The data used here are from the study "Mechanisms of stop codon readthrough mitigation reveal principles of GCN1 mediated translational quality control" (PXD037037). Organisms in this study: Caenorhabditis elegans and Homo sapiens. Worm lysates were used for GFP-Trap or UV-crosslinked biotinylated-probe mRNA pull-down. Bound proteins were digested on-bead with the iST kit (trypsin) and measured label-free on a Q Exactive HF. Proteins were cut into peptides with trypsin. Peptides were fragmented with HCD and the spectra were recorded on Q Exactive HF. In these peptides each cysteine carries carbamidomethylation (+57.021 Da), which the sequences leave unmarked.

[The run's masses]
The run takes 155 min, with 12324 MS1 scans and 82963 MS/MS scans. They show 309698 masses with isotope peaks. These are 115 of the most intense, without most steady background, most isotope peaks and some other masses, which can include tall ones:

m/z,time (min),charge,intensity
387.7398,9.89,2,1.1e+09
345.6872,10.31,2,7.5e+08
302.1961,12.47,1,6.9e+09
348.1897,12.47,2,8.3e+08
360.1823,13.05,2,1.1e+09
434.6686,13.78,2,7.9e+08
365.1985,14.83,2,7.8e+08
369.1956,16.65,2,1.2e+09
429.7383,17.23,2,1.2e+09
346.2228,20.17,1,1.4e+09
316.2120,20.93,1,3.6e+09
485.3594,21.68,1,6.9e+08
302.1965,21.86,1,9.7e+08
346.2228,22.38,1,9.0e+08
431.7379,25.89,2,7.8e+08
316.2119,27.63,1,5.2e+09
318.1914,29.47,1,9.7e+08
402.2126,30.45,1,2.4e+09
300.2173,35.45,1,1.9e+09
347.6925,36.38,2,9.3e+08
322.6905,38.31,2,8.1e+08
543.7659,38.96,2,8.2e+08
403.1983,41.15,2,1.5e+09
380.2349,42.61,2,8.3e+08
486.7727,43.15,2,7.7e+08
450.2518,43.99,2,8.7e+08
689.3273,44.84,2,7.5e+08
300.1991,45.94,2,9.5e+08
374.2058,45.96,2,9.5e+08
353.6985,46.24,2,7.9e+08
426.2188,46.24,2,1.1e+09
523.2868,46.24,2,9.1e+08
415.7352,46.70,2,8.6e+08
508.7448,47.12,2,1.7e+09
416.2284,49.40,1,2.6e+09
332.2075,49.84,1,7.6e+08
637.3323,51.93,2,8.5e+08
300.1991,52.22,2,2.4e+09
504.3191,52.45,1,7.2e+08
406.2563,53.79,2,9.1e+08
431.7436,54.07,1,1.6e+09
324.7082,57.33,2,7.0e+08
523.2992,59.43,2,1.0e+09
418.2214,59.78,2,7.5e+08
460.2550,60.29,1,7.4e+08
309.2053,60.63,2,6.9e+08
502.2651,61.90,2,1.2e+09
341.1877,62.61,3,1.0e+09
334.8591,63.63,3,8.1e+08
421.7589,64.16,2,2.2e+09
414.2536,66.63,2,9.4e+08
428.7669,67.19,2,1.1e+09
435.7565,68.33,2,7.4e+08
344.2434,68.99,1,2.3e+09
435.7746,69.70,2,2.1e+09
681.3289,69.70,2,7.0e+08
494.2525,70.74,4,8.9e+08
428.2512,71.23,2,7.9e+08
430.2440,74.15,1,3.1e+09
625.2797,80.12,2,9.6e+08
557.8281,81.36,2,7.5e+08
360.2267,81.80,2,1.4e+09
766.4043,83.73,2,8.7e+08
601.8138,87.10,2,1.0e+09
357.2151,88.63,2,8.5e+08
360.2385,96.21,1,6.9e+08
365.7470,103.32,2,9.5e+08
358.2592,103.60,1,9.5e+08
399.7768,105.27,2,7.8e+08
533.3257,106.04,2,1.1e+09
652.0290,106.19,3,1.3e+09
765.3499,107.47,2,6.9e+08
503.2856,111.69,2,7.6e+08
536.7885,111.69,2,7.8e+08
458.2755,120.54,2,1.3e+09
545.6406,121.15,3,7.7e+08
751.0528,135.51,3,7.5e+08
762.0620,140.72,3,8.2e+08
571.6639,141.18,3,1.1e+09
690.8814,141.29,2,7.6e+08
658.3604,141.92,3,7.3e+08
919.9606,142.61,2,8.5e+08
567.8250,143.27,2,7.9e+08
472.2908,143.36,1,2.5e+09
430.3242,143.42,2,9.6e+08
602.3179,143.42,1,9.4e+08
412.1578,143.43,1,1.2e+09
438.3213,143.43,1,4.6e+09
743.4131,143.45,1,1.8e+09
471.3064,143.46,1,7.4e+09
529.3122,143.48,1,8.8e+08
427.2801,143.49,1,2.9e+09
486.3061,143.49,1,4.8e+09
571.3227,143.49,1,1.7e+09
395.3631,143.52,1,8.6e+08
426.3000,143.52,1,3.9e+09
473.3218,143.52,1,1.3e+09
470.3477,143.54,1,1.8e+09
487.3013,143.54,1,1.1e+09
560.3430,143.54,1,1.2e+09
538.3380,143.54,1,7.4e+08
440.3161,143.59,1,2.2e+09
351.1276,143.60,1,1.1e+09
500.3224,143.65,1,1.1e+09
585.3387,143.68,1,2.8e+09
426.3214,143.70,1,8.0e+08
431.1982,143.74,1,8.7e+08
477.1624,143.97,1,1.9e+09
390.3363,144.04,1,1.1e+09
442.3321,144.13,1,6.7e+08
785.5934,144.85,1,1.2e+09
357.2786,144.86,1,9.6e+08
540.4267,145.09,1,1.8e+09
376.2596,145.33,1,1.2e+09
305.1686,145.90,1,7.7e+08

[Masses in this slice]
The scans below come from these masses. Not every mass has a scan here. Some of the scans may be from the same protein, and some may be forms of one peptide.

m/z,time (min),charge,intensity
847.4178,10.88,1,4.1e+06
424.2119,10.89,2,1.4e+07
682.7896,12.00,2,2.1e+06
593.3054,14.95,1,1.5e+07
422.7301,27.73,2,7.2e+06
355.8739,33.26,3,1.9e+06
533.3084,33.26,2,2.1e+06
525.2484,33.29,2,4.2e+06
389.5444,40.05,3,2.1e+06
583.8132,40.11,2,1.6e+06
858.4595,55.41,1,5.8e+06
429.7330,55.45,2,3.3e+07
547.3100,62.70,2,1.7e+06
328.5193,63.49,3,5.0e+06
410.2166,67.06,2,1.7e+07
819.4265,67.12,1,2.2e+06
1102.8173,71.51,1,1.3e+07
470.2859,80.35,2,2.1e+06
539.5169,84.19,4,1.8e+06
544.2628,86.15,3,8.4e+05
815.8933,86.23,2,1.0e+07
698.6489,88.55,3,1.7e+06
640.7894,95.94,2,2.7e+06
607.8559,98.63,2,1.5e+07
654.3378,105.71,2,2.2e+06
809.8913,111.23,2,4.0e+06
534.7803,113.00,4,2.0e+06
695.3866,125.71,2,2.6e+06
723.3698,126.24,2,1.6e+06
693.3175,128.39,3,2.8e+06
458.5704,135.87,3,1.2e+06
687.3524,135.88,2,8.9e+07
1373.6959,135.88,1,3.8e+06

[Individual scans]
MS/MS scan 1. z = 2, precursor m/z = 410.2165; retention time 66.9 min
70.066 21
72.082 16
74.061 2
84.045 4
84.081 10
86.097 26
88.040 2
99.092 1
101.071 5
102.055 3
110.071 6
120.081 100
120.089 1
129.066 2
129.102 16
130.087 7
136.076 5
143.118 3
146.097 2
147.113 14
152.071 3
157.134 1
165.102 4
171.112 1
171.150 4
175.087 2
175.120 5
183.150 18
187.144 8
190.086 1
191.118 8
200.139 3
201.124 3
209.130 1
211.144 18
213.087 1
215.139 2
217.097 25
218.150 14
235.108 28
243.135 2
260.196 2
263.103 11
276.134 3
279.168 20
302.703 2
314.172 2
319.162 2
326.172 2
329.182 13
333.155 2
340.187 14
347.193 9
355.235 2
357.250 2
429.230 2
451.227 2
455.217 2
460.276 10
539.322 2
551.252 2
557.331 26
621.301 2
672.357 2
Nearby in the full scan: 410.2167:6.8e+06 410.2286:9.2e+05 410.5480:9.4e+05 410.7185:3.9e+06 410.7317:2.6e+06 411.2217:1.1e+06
First choice: FDPLEAK (confidence 0.99)
Peak assignments: 147.113 is y1, 218.150 is y2, 347.193 is y3, 460.276 is y4, 557.331 is y5, 279.168 is y5 2+, 672.357 is y6, 263.103 is b2, 129.102 is y1-H2O, 130.087 is y1-NH3, 200.139 is y2-H2O, 201.124 is y2-NH3, 329.182 is y3-H2O, 539.322 is y5-H2O, 235.108 is a2, 183.150 is PL-CO internal, 211.144 is PL internal, 213.087 is DP internal, 215.139 is LE-CO internal, 243.135 is LE internal, 314.172 is LEA internal, 326.172 is DPL internal, 340.187 is PLE internal, 455.217 is DPLE internal, 70.066 is immonium P, 84.045 is immonium E-H2O, 84.081 is immonium K-NH3, 86.097 is immonium L/I, 88.040 is immonium D, 102.055 is immonium E, 120.081 is immonium F

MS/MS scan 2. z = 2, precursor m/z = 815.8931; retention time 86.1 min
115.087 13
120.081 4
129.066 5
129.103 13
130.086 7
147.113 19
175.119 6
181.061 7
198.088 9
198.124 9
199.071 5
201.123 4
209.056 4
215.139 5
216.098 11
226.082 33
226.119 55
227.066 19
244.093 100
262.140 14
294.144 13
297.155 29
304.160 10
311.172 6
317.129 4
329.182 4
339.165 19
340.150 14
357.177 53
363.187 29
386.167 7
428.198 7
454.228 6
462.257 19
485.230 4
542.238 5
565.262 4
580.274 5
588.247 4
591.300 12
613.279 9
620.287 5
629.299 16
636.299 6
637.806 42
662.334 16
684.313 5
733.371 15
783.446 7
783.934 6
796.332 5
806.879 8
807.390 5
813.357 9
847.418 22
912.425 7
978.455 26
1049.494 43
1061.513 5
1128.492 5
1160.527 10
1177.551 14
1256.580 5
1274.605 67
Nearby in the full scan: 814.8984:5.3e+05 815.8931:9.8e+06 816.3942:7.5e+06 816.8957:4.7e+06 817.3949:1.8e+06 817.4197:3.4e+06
First choice: QDLPQAMNAAEVTDK (confidence 0.99)
Peak assignments: 147.113 is y1, 262.140 is y2, 363.187 is y3, 462.257 is y4, 591.300 is y5, 662.334 is y6, 733.371 is y7, 847.418 is y8, 978.455 is y9, 1049.494 is y10, 1177.551 is y11, 1274.605 is y12, 637.806 is y12 2+, 244.093 is b2, 357.177 is b3, 454.228 is b4, 129.103 is y1-H2O, 130.086 is y1-NH3, 1160.527 is y11-NH3, 580.274 is y11-H2O 2+, 629.299 is y12-NH3 2+, 226.082 is b2-H2O, 227.066 is b2-NH3, 339.165 is b3-H2O, 340.150 is b3-NH3, 565.262 is b5-NH3, 636.299 is b6-NH3, 216.098 is a2, 329.182 is a3, 806.879 is p-H2O 2+, 198.124 is PQ-CO internal, 201.123 is VT internal, 226.119 is PQ internal, 297.155 is PQA internal, 317.129 is AMN internal, 386.167 is NAAE internal, 428.198 is PQAM internal, 542.238 is PQAMN internal, 613.279 is PQAMNA internal

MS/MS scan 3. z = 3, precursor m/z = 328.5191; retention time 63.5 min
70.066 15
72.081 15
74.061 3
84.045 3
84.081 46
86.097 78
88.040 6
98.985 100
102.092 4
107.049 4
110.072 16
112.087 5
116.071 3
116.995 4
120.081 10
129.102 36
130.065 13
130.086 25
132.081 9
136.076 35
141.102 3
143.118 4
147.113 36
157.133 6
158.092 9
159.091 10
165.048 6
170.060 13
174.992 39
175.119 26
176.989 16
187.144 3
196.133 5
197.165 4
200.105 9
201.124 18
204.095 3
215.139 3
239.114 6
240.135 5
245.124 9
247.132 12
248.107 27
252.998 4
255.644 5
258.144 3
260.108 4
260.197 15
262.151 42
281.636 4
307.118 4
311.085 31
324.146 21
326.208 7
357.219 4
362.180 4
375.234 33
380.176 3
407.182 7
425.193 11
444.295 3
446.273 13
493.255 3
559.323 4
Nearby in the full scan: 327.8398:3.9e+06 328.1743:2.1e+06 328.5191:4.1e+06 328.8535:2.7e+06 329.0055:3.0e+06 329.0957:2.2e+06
First choice: WHTLALSR (confidence 0.99)
Peak assignments: 175.119 is y1, 262.151 is y2, 375.234 is y3, 446.273 is y4, 324.146 is b2, 425.193 is b3, 158.092 is y1-NH3, 245.124 is y2-NH3, 407.182 is b3-H2O, 204.095 is b3-H2O 2+, 74.061 is immonium T, 86.097 is immonium L/I, 110.072 is immonium H, 112.087 is immonium R-NH3, 159.091 is immonium W

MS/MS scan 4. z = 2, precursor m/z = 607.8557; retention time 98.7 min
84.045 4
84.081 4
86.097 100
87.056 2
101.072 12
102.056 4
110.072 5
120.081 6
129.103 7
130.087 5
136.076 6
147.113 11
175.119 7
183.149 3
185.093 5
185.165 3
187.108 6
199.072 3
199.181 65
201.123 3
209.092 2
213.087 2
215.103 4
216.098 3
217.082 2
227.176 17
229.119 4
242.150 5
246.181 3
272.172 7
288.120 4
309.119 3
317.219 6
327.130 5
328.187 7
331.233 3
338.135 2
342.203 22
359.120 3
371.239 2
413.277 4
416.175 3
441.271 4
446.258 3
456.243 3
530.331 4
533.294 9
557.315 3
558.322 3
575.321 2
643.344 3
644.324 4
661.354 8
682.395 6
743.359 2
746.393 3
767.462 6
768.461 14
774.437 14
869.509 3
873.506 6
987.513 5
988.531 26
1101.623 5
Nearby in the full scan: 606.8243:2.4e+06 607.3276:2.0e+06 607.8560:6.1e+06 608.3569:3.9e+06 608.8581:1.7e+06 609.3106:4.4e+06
First choice: ILDVIQSEAVK (confidence 0.99)
Peak assignments: 147.113 is y1, 246.181 is y2, 317.219 is y3, 446.258 is y4, 533.294 is y5, 661.354 is y6, 774.437 is y7, 873.506 is y8, 988.531 is y9, 1101.623 is y10, 227.176 is b2, 342.203 is b3, 441.271 is b4, 129.103 is y1-H2O, 130.087 is y1-NH3, 643.344 is y6-H2O, 644.324 is y6-NH3, 199.181 is a2, 413.277 is a4, 187.108 is DV-CO internal, 199.072 is SE-H2O internal, 201.123 is LD-CO internal, 215.103 is DV internal, 216.098 is QS internal, 217.082 is SE internal, 229.119 is LD internal, 242.150 is IQ internal, 288.120 is SEA internal, 328.187 is LDV internal, 416.175 is QSEA internal, 456.243 is DVIQ internal, 84.045 is immonium E-H2O, 84.081 is immonium K-NH3, 86.097 is immonium L/I, 101.072 is immonium Q, 102.056 is immonium E

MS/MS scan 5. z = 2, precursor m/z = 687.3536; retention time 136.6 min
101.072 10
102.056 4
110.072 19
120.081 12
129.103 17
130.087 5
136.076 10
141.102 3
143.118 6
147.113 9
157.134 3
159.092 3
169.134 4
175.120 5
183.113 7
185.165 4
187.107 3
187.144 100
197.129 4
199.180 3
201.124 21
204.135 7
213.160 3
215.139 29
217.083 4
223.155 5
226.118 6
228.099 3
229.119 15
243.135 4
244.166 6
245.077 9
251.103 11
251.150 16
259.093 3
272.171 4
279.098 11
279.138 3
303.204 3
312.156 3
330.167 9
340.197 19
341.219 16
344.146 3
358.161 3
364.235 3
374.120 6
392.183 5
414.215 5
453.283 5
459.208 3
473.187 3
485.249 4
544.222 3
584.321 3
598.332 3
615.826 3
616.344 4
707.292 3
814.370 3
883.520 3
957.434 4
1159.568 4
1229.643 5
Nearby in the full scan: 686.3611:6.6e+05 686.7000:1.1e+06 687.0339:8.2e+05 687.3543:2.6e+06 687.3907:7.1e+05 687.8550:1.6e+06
First choice: TLDEEVAYLHLA (confidence 0.99)
Peak assignments: 340.197 is y3, 453.283 is y4, 616.344 is y5, 1159.568 is y10, 215.139 is b2, 330.167 is b3, 459.208 is b4, 197.129 is b2-H2O, 312.156 is b3-H2O, 187.144 is a2, 201.124 is LD-CO internal, 217.083 is DE-CO internal, 223.155 is LH-CO internal, 229.119 is LD internal, 245.077 is DE internal, 251.150 is LH internal, 259.093 is EE internal, 358.161 is LDE internal, 364.235 is LHL internal, 374.120 is DEE internal, 414.215 is YLH internal, 473.187 is DEEV internal, 485.249 is AYLH internal, 102.056 is immonium E, 110.072 is immonium H, 136.076 is immonium Y

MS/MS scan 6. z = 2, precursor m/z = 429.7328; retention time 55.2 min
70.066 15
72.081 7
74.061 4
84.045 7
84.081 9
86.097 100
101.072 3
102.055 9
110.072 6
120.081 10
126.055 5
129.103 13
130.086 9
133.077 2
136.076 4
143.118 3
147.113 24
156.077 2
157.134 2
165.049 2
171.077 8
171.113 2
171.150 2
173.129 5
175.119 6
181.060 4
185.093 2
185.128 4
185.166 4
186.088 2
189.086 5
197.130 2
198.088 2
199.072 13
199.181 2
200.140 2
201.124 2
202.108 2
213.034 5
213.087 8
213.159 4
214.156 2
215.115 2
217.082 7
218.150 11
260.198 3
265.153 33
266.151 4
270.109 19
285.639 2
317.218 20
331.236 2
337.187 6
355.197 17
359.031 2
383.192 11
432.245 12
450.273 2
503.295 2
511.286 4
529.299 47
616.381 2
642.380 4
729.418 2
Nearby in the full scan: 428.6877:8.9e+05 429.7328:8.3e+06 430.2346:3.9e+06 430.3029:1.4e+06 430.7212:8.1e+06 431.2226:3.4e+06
First choice: ESLPDGIK (confidence 0.99)
Peak assignments: 147.113 is y1, 260.198 is y2, 317.218 is y3, 432.245 is y4, 529.299 is y5, 265.153 is y5 2+, 642.380 is y6, 729.418 is y7, 217.082 is b2, 129.103 is y1-H2O, 130.086 is y1-NH3, 511.286 is y5-H2O, 199.072 is b2-H2O, 102.055 is a1, 189.086 is a2, 143.118 is GI-CO internal, 171.113 is GI internal, 173.129 is SL-CO internal, 185.093 is PD-CO internal, 201.124 is SL internal, 213.087 is PD internal, 270.109 is PDG internal, 383.192 is LPDG internal, 70.066 is immonium P, 84.045 is immonium E-H2O, 84.081 is immonium K-NH3, 86.097 is immonium L/I

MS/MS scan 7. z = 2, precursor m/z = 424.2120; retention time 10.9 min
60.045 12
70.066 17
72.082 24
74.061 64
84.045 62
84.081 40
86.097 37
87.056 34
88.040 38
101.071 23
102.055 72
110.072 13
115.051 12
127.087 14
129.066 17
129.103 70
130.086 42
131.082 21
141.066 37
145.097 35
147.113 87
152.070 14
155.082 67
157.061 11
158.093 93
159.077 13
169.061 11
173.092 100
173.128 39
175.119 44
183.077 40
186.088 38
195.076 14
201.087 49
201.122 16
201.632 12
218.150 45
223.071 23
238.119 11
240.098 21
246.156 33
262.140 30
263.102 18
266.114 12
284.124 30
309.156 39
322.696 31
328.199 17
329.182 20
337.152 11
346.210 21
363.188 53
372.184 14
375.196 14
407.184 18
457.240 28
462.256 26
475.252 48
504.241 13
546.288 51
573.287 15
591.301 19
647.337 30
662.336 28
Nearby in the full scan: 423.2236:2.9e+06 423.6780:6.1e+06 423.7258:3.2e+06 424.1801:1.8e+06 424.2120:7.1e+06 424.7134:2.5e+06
Against scan 2, the neutral mass is about 783.36 Da lighter. Shared peaks include that scan's y1, y2, y3, y4, y5 and y6.
First choice: NAAEVTDK (confidence 0.99)
Peak assignments: 147.113 is y1, 262.140 is y2, 363.188 is y3, 462.256 is y4, 591.301 is y5, 662.336 is y6, 186.088 is b2, 129.103 is y1-H2O, 130.086 is y1-NH3, 573.287 is y5-H2O, 169.061 is b2-NH3, 240.098 is b3-NH3, 87.056 is a1, 158.093 is a2, 72.082 is immonium V, 74.061 is immonium T, 84.045 is immonium E-H2O, 84.081 is immonium K-NH3, 88.040 is immonium D, 102.055 is immonium E

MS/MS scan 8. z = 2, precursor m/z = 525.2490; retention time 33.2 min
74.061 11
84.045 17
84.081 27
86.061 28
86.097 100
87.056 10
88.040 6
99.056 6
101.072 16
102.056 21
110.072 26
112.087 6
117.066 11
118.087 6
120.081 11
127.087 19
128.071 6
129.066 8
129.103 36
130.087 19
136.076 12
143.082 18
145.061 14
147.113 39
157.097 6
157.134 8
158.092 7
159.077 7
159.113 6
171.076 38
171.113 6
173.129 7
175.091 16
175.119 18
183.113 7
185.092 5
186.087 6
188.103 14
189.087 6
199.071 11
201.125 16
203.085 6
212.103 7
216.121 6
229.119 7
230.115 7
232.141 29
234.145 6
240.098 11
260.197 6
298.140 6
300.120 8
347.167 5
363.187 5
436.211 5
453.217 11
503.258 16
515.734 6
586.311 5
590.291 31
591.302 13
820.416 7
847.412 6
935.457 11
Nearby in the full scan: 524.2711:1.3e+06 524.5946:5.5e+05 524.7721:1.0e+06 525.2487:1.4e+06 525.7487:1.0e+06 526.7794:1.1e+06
First choice: AMNAAEVTDK (confidence 0.50); else other (confidence 0.50)
Peak assignments: 147.113 is y1, 363.187 is y3, 591.302 is y5, 847.412 is y8, 203.085 is b2, 129.103 is y1-H2O, 130.087 is y1-NH3, 175.091 is a2, 74.061 is immonium T, 84.045 is immonium E-H2O, 84.081 is immonium K-NH3, 87.056 is immonium N, 88.040 is immonium D, 102.056 is immonium E

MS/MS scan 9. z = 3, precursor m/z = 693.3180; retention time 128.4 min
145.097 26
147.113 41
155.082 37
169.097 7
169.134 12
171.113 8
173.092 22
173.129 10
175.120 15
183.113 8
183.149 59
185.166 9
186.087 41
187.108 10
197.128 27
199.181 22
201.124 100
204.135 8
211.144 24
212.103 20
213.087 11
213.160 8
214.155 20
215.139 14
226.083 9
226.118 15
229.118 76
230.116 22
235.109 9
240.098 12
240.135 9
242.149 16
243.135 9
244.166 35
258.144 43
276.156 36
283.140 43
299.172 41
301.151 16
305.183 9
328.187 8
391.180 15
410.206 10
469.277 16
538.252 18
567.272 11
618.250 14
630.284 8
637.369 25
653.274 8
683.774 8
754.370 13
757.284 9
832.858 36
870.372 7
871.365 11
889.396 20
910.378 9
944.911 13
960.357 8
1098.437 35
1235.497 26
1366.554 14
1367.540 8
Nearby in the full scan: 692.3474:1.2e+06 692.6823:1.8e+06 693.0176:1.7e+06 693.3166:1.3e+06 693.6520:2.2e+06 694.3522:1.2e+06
First choice: ATQIGQIMHGMEQDFDEK (confidence 0.99)
Peak assignments: 147.113 is y1, 276.156 is y2, 391.180 is y3, 538.252 is y4, 653.274 is y5, 910.378 is y7, 1098.437 is y9, 1235.497 is y10, 618.250 is y10 2+, 1366.554 is y11, 683.774 is y11 2+, 832.858 is y14 2+, 889.396 is y15 2+, 173.092 is b2, 301.151 is b3, 258.144 is y2-H2O, 944.911 is y16-NH3 2+, 155.082 is b2-H2O, 283.140 is b3-H2O, 145.097 is a2, 299.172 is QIG internal

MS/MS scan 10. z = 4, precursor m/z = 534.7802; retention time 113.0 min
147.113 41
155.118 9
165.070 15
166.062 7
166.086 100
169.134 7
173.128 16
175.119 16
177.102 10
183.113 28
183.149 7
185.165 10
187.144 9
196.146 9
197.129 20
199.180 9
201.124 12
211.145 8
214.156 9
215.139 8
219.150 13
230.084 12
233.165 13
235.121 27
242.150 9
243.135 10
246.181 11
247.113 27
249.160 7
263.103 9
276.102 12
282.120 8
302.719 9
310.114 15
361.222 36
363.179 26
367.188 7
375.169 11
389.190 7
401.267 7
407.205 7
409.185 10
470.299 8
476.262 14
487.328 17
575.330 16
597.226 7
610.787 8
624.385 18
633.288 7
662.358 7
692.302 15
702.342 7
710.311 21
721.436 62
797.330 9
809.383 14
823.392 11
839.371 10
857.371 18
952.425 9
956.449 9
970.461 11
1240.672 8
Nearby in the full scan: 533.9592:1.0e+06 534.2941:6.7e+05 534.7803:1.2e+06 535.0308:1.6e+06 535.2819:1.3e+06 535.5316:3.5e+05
First choice: VM[Oxidation]QLN[Deamidated]GHVGFDSLPHQLVK (confidence 0.90)
Peak assignments: 147.113 is y1, 246.181 is y2, 487.328 is y4, 624.385 is y5, 721.436 is y6, 361.222 is y6 2+, 1240.672 is y11, 247.113 is b2, 375.169 is b3, 470.299 is y4-NH3, 183.113 is b2-CH4SO, 310.114 is N[Deamidated]GH internal, 363.179 is PHQ internal, 409.185 is N[Deamidated]GHV internal, 476.262 is LPHQ internal, 575.330 is PHQLV internal

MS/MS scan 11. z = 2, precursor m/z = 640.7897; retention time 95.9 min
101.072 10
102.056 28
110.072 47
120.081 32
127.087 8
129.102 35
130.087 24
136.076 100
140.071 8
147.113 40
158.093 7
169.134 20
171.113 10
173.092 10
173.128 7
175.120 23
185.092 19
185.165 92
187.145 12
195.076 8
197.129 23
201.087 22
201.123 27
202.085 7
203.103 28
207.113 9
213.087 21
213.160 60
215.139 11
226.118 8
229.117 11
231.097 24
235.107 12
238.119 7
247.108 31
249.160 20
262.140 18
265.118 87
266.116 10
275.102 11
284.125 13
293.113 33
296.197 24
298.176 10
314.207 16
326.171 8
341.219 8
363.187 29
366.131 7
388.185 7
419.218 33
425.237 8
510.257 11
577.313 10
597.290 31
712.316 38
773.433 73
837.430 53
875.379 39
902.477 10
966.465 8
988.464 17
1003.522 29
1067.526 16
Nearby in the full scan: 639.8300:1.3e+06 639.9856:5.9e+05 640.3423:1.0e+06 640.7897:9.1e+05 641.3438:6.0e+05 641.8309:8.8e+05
First choice: EYLYDSFTDK (confidence 0.99)
Peak assignments: 147.113 is y1, 262.140 is y2, 363.187 is y3, 510.257 is y4, 597.290 is y5, 712.316 is y6, 875.379 is y7, 988.464 is y8, 293.113 is b2, 129.102 is y1-H2O, 130.087 is y1-NH3, 275.102 is b2-H2O, 388.185 is b3-H2O, 102.056 is a1, 265.118 is a2, 366.131 is YDS internal, 120.081 is immonium F, 136.076 is immonium Y

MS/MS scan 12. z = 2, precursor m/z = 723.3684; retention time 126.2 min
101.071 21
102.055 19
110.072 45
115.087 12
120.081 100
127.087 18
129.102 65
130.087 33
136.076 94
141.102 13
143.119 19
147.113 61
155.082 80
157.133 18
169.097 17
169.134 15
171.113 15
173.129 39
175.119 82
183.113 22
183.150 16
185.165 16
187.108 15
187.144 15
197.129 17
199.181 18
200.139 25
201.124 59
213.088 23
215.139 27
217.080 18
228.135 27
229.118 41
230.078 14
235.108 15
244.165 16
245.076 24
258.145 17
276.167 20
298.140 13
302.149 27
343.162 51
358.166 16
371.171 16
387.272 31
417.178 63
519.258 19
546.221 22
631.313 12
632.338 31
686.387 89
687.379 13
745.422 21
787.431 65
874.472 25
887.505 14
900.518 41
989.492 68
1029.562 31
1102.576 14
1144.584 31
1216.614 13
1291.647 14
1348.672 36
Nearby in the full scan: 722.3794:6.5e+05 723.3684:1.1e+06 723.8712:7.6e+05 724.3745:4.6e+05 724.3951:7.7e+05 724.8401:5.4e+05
First choice: PGFDELTPSDIVR (confidence 0.99)
Peak assignments: 175.119 is y1, 387.272 is y3, 686.387 is y6, 787.431 is y7, 900.518 is y8, 1029.562 is y9, 1144.584 is y10, 1291.647 is y11, 1348.672 is y12, 155.082 is b2, 302.149 is b3, 417.178 is b4, 546.221 is b5, 127.087 is a2, 102.055 is immonium E, 120.081 is immonium F

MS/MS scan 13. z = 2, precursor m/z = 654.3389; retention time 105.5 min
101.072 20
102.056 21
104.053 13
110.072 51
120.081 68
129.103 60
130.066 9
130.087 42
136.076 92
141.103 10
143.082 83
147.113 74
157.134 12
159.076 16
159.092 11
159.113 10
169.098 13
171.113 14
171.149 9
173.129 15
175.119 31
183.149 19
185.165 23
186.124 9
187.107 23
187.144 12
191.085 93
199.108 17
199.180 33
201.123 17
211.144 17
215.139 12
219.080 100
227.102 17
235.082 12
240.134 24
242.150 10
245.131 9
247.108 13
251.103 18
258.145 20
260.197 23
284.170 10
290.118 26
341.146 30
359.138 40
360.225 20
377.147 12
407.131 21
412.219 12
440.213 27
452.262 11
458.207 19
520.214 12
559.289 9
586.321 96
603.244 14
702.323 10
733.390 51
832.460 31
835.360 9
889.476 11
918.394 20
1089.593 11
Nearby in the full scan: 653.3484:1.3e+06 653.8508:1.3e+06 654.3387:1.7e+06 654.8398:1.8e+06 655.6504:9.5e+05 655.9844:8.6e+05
First choice: SMASVVFPENVK (confidence 0.99)
Peak assignments: 147.113 is y1, 360.225 is y3, 586.321 is y5, 733.390 is y6, 832.460 is y7, 1089.593 is y10, 219.080 is b2, 290.118 is b3, 377.147 is b4, 129.103 is y1-H2O, 130.087 is y1-NH3, 359.138 is b4-H2O, 458.207 is b5-H2O, 191.085 is a2, 159.076 is AS internal, 159.113 is SV-CO internal, 169.098 is SV-H2O internal, 187.107 is SV internal, 199.108 is PE-CO internal, 227.102 is PE internal, 240.134 is ASV-H2O internal, 245.131 is FP internal, 258.145 is ASV internal, 341.146 is PEN internal, 440.213 is PENV internal, 102.056 is immonium E, 104.053 is immonium M, 120.081 is immonium F

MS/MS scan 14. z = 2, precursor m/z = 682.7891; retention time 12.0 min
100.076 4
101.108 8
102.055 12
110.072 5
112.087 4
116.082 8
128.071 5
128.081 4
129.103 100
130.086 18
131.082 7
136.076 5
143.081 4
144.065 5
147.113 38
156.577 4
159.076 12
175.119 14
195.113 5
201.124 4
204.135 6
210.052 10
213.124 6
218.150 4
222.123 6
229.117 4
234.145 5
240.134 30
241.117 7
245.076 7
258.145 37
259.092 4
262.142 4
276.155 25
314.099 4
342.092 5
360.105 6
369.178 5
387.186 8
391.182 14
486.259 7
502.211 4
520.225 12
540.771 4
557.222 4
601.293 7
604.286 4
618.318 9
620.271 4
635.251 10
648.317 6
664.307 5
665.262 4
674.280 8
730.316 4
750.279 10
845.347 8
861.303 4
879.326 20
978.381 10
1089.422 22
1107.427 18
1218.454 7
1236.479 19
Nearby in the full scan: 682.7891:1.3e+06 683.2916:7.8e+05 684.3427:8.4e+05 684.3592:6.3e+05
First choice: KEEVEDDEDEK (confidence 0.99)
Peak assignments: 147.113 is y1, 276.155 is y2, 391.182 is y3, 520.225 is y4, 635.251 is y5, 750.279 is y6, 879.326 is y7, 978.381 is y8, 1107.427 is y9, 1236.479 is y10, 258.145 is b2, 387.186 is b3, 486.259 is b4, 730.316 is b6, 845.347 is b7, 1089.422 is b9, 1218.454 is b10, 129.103 is y1-H2O, 130.086 is y1-NH3, 502.211 is y4-H2O, 861.303 is y7-H2O, 240.134 is b2-H2O, 241.117 is b2-NH3, 369.178 is b3-H2O, 101.108 is a1, 674.280 is p-NH3 2+, 201.124 is EV-CO internal, 229.117 is EV internal, 245.076 is ED internal, 259.092 is EE internal, 342.092 is EDD-H2O internal, 360.105 is EDD internal, 102.055 is immonium E

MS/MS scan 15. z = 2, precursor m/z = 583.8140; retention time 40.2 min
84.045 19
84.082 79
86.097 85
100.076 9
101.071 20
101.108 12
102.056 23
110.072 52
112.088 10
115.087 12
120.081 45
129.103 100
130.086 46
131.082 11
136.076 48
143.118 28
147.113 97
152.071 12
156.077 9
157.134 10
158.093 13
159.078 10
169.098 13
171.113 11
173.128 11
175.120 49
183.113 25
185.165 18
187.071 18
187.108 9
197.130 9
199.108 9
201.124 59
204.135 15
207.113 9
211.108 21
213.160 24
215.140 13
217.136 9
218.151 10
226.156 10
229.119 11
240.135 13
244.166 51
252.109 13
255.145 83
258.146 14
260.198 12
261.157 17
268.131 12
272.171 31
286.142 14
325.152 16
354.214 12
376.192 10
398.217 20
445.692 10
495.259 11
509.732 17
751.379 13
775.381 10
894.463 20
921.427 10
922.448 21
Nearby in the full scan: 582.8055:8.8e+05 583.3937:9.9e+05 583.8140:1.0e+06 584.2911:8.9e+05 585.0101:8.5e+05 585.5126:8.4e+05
First choice: EVGIQEIHNK (confidence 0.98)
Peak assignments: 147.113 is y1, 261.157 is y2, 398.217 is y3, 229.119 is b2, 286.142 is b3, 129.103 is y1-H2O, 130.086 is y1-NH3, 751.379 is y6-NH3, 376.192 is y6-NH3 2+, 211.108 is b2-H2O, 268.131 is b3-H2O, 102.056 is a1, 201.124 is a2, 258.146 is a3, 84.045 is immonium E-H2O, 84.082 is immonium K-NH3, 86.097 is immonium L/I, 101.071 is immonium Q, 101.108 is immonium K, 110.072 is immonium H

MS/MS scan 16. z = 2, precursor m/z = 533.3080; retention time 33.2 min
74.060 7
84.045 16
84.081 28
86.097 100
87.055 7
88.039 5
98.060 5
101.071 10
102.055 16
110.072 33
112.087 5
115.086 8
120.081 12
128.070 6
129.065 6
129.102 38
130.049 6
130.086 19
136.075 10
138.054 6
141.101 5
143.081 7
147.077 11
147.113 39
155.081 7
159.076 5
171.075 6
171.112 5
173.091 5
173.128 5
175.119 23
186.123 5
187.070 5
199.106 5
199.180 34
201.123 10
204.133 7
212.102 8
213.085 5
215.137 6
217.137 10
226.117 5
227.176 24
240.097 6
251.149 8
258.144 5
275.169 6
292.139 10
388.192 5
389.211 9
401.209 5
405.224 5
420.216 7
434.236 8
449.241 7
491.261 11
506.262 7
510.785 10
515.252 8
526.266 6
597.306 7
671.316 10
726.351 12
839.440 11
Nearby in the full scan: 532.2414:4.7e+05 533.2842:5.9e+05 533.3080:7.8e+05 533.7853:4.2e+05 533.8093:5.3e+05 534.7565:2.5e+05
First choice: LLIEAHNQK (confidence 0.99)
Peak assignments: 147.113 is y1, 275.169 is y2, 389.211 is y3, 526.266 is y4, 597.306 is y5, 726.351 is y6, 839.440 is y7, 420.216 is y7 2+, 227.176 is b2, 129.102 is y1-H2O, 130.086 is y1-NH3, 258.144 is y2-NH3, 199.180 is a2, 84.045 is immonium E-H2O, 84.081 is immonium K-NH3, 86.097 is immonium L/I, 87.055 is immonium N, 101.071 is immonium Q, 102.055 is immonium E, 110.072 is immonium H

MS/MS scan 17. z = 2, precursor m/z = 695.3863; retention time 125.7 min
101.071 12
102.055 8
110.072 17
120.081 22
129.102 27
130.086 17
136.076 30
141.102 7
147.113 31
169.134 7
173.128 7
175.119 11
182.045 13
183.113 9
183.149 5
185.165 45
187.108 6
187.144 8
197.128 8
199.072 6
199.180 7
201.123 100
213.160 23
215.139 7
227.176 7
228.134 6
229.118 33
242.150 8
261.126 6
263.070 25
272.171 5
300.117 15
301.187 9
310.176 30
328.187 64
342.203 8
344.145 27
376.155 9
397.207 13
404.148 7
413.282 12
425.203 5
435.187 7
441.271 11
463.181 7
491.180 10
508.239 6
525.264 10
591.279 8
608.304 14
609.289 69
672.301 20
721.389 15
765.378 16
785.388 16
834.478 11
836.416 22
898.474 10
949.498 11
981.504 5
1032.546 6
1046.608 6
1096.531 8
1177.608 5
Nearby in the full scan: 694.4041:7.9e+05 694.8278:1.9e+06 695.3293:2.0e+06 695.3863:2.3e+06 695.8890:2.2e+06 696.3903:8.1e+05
First choice: LVDIIAGVPSDYK (confidence 0.99)
Peak assignments: 147.113 is y1, 310.176 is y2, 425.203 is y3, 609.289 is y5, 765.378 is y7, 836.416 is y8, 949.498 is y9, 1177.608 is y11, 213.160 is b2, 328.187 is b3, 441.271 is b4, 129.102 is y1-H2O, 130.086 is y1-NH3, 591.279 is y5-H2O, 185.165 is a2, 228.134 is AGV internal, 242.150 is IAG internal, 300.117 is PSD internal, 342.203 is DII internal, 463.181 is PSDY internal, 136.076 is immonium Y
Looks chimeric with: DLDM[Oxidation]LLM[Oxidation]QSYK (2+), giving 229.118 is b2, 344.145 is b3, 397.207 is y3, 491.180 is b4, 525.264 is y4, 672.301 is y5, 785.388 is y6, 898.474 is y7

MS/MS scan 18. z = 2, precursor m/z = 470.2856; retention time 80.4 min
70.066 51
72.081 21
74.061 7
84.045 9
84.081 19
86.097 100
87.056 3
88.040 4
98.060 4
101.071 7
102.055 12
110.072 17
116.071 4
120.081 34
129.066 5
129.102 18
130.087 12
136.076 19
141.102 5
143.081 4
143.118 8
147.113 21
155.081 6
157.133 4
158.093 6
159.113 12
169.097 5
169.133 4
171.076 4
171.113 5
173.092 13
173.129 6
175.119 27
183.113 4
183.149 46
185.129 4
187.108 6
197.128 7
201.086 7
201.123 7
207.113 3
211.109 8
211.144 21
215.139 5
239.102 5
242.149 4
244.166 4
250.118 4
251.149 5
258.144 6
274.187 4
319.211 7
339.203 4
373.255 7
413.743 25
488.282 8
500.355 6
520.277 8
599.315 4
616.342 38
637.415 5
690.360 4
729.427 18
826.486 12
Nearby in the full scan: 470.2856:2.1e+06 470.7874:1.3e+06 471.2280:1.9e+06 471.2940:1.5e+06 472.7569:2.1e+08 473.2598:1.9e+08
First choice: IPIQDVVR (confidence 0.99)
Peak assignments: 175.119 is y1, 274.187 is y2, 373.255 is y3, 488.282 is y4, 616.342 is y5, 729.427 is y6, 826.486 is y7, 413.743 is y7 2+, 211.144 is b2, 158.093 is y1-NH3, 599.315 is y5-NH3, 183.149 is a2, 242.149 is IQ internal, 339.203 is PIQ internal, 70.066 is immonium P, 72.081 is immonium V, 84.045 is immonium Q-NH3, 86.097 is immonium L/I, 88.040 is immonium D, 101.071 is immonium Q

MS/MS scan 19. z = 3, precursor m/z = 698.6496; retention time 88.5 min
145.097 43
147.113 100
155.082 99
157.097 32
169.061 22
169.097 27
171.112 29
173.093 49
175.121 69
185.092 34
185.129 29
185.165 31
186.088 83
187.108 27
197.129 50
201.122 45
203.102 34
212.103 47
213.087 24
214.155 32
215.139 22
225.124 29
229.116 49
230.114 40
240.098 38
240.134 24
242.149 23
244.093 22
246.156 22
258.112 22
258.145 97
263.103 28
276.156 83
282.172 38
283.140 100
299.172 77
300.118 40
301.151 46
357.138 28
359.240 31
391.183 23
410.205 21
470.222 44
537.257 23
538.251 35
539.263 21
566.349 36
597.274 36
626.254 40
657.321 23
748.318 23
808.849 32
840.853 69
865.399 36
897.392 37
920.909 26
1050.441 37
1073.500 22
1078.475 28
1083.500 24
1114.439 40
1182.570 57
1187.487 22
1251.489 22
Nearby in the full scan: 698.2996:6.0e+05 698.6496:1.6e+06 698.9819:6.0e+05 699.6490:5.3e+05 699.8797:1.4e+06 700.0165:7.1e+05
Relative to scan 9, this peptide measures about 15.99 Da heavier. Recurring here: that scan's b2, b3, y1, y2, y3 and y4. Moved by the same mass, divided by the ion's charge: scan 9's y9 to 1114.439, y10 to 1251.489, y10 2+ to 626.254, y14 2+ to 840.853, y15 2+ to 897.392.
First choice: ATQIGQIMHGM[Oxidation]EQDFDEK (confidence 0.99)
Peak assignments: 147.113 is y1, 276.156 is y2, 391.183 is y3, 538.251 is y4, 1114.439 is y9, 1251.489 is y10, 626.254 is y10 2+, 748.318 is y12 2+, 840.853 is y14 2+, 897.392 is y15 2+, 173.093 is b2, 301.151 is b3, 258.145 is y2-H2O, 1050.441 is y9-CH4SO, 865.399 is y15-CH4SO 2+, 155.082 is b2-H2O, 283.140 is b3-H2O, 145.097 is a2, 299.172 is QIG internal

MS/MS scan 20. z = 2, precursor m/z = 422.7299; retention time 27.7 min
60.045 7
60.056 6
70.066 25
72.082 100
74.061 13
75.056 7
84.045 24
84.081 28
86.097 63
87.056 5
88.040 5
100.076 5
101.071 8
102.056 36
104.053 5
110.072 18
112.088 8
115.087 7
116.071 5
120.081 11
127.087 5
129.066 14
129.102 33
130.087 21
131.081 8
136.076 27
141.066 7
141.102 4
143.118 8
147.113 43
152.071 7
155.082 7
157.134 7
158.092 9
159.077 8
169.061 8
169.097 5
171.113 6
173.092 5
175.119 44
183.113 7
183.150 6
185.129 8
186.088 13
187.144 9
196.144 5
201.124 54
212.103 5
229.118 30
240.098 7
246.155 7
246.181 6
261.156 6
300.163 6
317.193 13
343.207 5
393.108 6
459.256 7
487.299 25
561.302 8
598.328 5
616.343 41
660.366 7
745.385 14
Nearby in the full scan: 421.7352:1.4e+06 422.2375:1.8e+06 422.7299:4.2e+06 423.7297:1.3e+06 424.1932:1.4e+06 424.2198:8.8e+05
First choice: VEEGLAAR (confidence 0.99)
Peak assignments: 175.119 is y1, 246.155 is y2, 317.193 is y3, 487.299 is y5, 616.343 is y6, 745.385 is y7, 229.118 is b2, 158.092 is y1-NH3, 300.163 is y3-NH3, 598.328 is y6-H2O, 201.124 is a2, 143.118 is GL-CO internal, 157.134 is LA-CO internal, 171.113 is GL internal, 185.129 is LA internal, 72.082 is immonium V, 84.045 is immonium E-H2O, 86.097 is immonium L/I, 102.056 is immonium E, 112.088 is immonium R-NH3

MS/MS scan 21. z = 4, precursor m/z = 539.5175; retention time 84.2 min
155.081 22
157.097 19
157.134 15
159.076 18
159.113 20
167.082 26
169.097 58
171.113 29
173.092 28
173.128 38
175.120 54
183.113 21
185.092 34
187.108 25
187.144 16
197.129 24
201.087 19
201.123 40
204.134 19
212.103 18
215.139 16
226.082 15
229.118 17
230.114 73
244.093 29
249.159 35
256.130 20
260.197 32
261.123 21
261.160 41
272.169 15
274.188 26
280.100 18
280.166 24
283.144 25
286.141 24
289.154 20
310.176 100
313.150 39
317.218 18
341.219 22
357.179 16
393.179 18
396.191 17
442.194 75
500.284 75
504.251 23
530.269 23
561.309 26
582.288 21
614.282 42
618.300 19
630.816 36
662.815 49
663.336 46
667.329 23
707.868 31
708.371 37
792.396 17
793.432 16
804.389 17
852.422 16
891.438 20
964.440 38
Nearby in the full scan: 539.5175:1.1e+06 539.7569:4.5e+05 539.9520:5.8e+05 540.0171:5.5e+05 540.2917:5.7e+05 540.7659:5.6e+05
First choice: LYPSAADIPPYVHHGTM[Oxidation]NR (confidence 0.60); else other (confidence 0.40)
Peak assignments: 175.120 is y1, 614.282 is y10 2+, 662.815 is y11 2+, 891.438 is y16 2+, 530.269 is y5-CH4SO, 667.329 is y6-CH4SO, 804.389 is y7-CH4SO, 582.288 is y10-CH4SO 2+, 630.816 is y11-CH4SO 2+, 249.159 is a2

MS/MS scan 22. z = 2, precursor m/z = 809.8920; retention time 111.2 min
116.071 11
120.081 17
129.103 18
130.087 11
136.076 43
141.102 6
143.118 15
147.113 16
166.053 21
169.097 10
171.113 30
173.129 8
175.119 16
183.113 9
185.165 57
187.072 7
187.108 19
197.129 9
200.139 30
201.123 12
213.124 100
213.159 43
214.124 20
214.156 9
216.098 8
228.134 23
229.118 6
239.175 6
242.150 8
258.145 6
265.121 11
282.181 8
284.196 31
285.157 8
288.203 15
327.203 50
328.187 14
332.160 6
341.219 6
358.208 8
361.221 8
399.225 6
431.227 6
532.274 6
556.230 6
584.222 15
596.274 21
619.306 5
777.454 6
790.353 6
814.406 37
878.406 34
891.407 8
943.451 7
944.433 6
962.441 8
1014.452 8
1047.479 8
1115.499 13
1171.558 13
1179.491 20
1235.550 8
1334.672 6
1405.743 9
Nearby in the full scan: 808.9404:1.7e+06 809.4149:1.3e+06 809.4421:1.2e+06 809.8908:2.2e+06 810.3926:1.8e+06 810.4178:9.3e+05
First choice: LVNLGCATGHPSFVM[Oxidation] (confidence 0.99)
Peak assignments: 166.053 is y1, 265.121 is y2, 596.274 is y5, 790.353 is y7, 891.407 is y8, 962.441 is y9, 1179.491 is y11, 213.159 is b2, 327.203 is b3, 201.123 is y2-CH4SO, 532.274 is y5-CH4SO, 944.433 is y9-H2O, 1115.499 is y11-CH4SO, 185.165 is a2, 285.157 is NLG internal, 332.160 is PSF internal, 431.227 is PSFV internal, 120.081 is immonium F

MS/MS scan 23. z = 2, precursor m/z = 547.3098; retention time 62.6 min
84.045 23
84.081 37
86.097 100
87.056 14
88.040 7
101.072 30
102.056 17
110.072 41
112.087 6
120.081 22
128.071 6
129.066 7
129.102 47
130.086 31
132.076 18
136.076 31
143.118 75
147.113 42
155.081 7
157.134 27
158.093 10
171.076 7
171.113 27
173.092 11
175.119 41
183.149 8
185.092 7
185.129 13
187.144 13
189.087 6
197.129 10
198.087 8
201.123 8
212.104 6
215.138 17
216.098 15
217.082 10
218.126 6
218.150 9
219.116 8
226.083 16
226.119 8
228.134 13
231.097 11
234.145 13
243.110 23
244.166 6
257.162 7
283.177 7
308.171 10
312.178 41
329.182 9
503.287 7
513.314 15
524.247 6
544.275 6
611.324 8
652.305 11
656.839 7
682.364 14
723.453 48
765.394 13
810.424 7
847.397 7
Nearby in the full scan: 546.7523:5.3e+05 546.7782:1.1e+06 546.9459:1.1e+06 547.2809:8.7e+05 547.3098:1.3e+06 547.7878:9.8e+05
First choice: NQQPLPQIR (confidence 0.55); else other (confidence 0.45)
Peak assignments: 175.119 is y1, 513.314 is y4, 257.162 is y4 2+, 723.453 is y6, 243.110 is b2, 158.093 is y1-NH3, 226.083 is b2-NH3, 87.056 is a1, 84.045 is immonium Q-NH3, 86.097 is immonium L/I, 101.072 is immonium Q, 112.087 is immonium R-NH3

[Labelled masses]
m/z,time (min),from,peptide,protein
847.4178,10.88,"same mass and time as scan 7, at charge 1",NAAEVTDK,arf-1
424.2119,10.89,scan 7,NAAEVTDK,arf-1
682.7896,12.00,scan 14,KEEVEDDEDEK,DM2 domain-containing protein (Q22749)
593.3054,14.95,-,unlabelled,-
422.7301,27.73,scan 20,VEEGLAAR,unc-61
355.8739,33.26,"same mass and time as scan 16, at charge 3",LLIEAHNQK,elpc-3
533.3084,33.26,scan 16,LLIEAHNQK,elpc-3
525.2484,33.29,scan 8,AMNAAEVTDK (only a guess),"arf-1, if the peptide is right"
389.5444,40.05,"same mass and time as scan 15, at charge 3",EVGIQEIHNK,elpc-3
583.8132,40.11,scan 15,EVGIQEIHNK,elpc-3
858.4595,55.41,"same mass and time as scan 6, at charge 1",ESLPDGIK,ahcy-1
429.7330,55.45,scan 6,ESLPDGIK,ahcy-1
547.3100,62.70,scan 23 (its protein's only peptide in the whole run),NQQPLPQIR (uncertain),"taf-9, if the peptide is right (rests on one peptide)"
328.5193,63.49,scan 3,WHTLALSR,XG314
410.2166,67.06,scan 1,FDPLEAK,taap-1
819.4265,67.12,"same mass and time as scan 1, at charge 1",FDPLEAK,taap-1
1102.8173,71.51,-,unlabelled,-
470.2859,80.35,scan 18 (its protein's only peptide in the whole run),IPIQDVVR,csk-1 (rests on one peptide)
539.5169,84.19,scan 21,LYPSAADIPPYVHHGTM[Oxidation]NR (uncertain),"taap-1, if the peptide is right"
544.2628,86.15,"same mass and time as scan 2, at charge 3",QDLPQAMNAAEVTDK,arf-1
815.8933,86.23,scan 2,QDLPQAMNAAEVTDK,arf-1
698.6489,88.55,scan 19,ATQIGQIMHGM[Oxidation]EQDFDEK,pat-10
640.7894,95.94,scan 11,EYLYDSFTDK,ltah-1.1
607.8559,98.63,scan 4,ILDVIQSEAVK,imph-1
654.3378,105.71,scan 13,SMASVVFPENVK,XG314
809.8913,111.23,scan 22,LVNLGCATGHPSFVM[Oxidation],ahcy-1
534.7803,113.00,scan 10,VM[Oxidation]QLN[Deamidated]GHVGFDSLPHQLVK,unc-61
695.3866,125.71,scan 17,LVDIIAGVPSDYK,elpc-3
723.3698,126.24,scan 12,PGFDELTPSDIVR,DM2 domain-containing protein (Q22749)
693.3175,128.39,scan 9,ATQIGQIMHGMEQDFDEK,pat-10
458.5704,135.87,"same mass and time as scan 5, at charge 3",TLDEEVAYLHLA,ahcy-1
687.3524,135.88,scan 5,TLDEEVAYLHLA,ahcy-1
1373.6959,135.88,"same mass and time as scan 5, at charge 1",TLDEEVAYLHLA,ahcy-1

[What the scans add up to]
- Scans 2 and 7: 2 peptides of ADP-ribosylation factor 1-like 2 (arf-1, Q10943). These scans cover residues 128-142 of its 181 residues. Scan 8 may belong here too.
- Scans 3 and 13: 2 peptides of DM13 domain-containing protein (XG314, G5EBU2). These scans cover residues 133-144 and 478-485 of its 511 residues.
- Scans 5, 6 and 22: 3 peptides of Adenosylhomocysteinase (ahcy-1, P27604). These scans cover residues 199-206, 346-360 and 394-405 of its 437 residues.
- Scans 10 and 20: 2 peptides of Septin-type G domain-containing protein (unc-61, Q8I4C9). These scans cover residues 142-160 and 484-491 of its 530 residues.
- Scans 12 and 14: 2 peptides of DM2 domain-containing protein (CELE_T24G10.2, Q22749). These scans cover residues 28-40 and 324-334 of its 347 residues.
- Scans 15, 16 and 17: 3 peptides of Elongator complex protein 3 (elpc-3, Q23651). These scans cover residues 21-29, 53-65 and 401-410 of its 547 residues.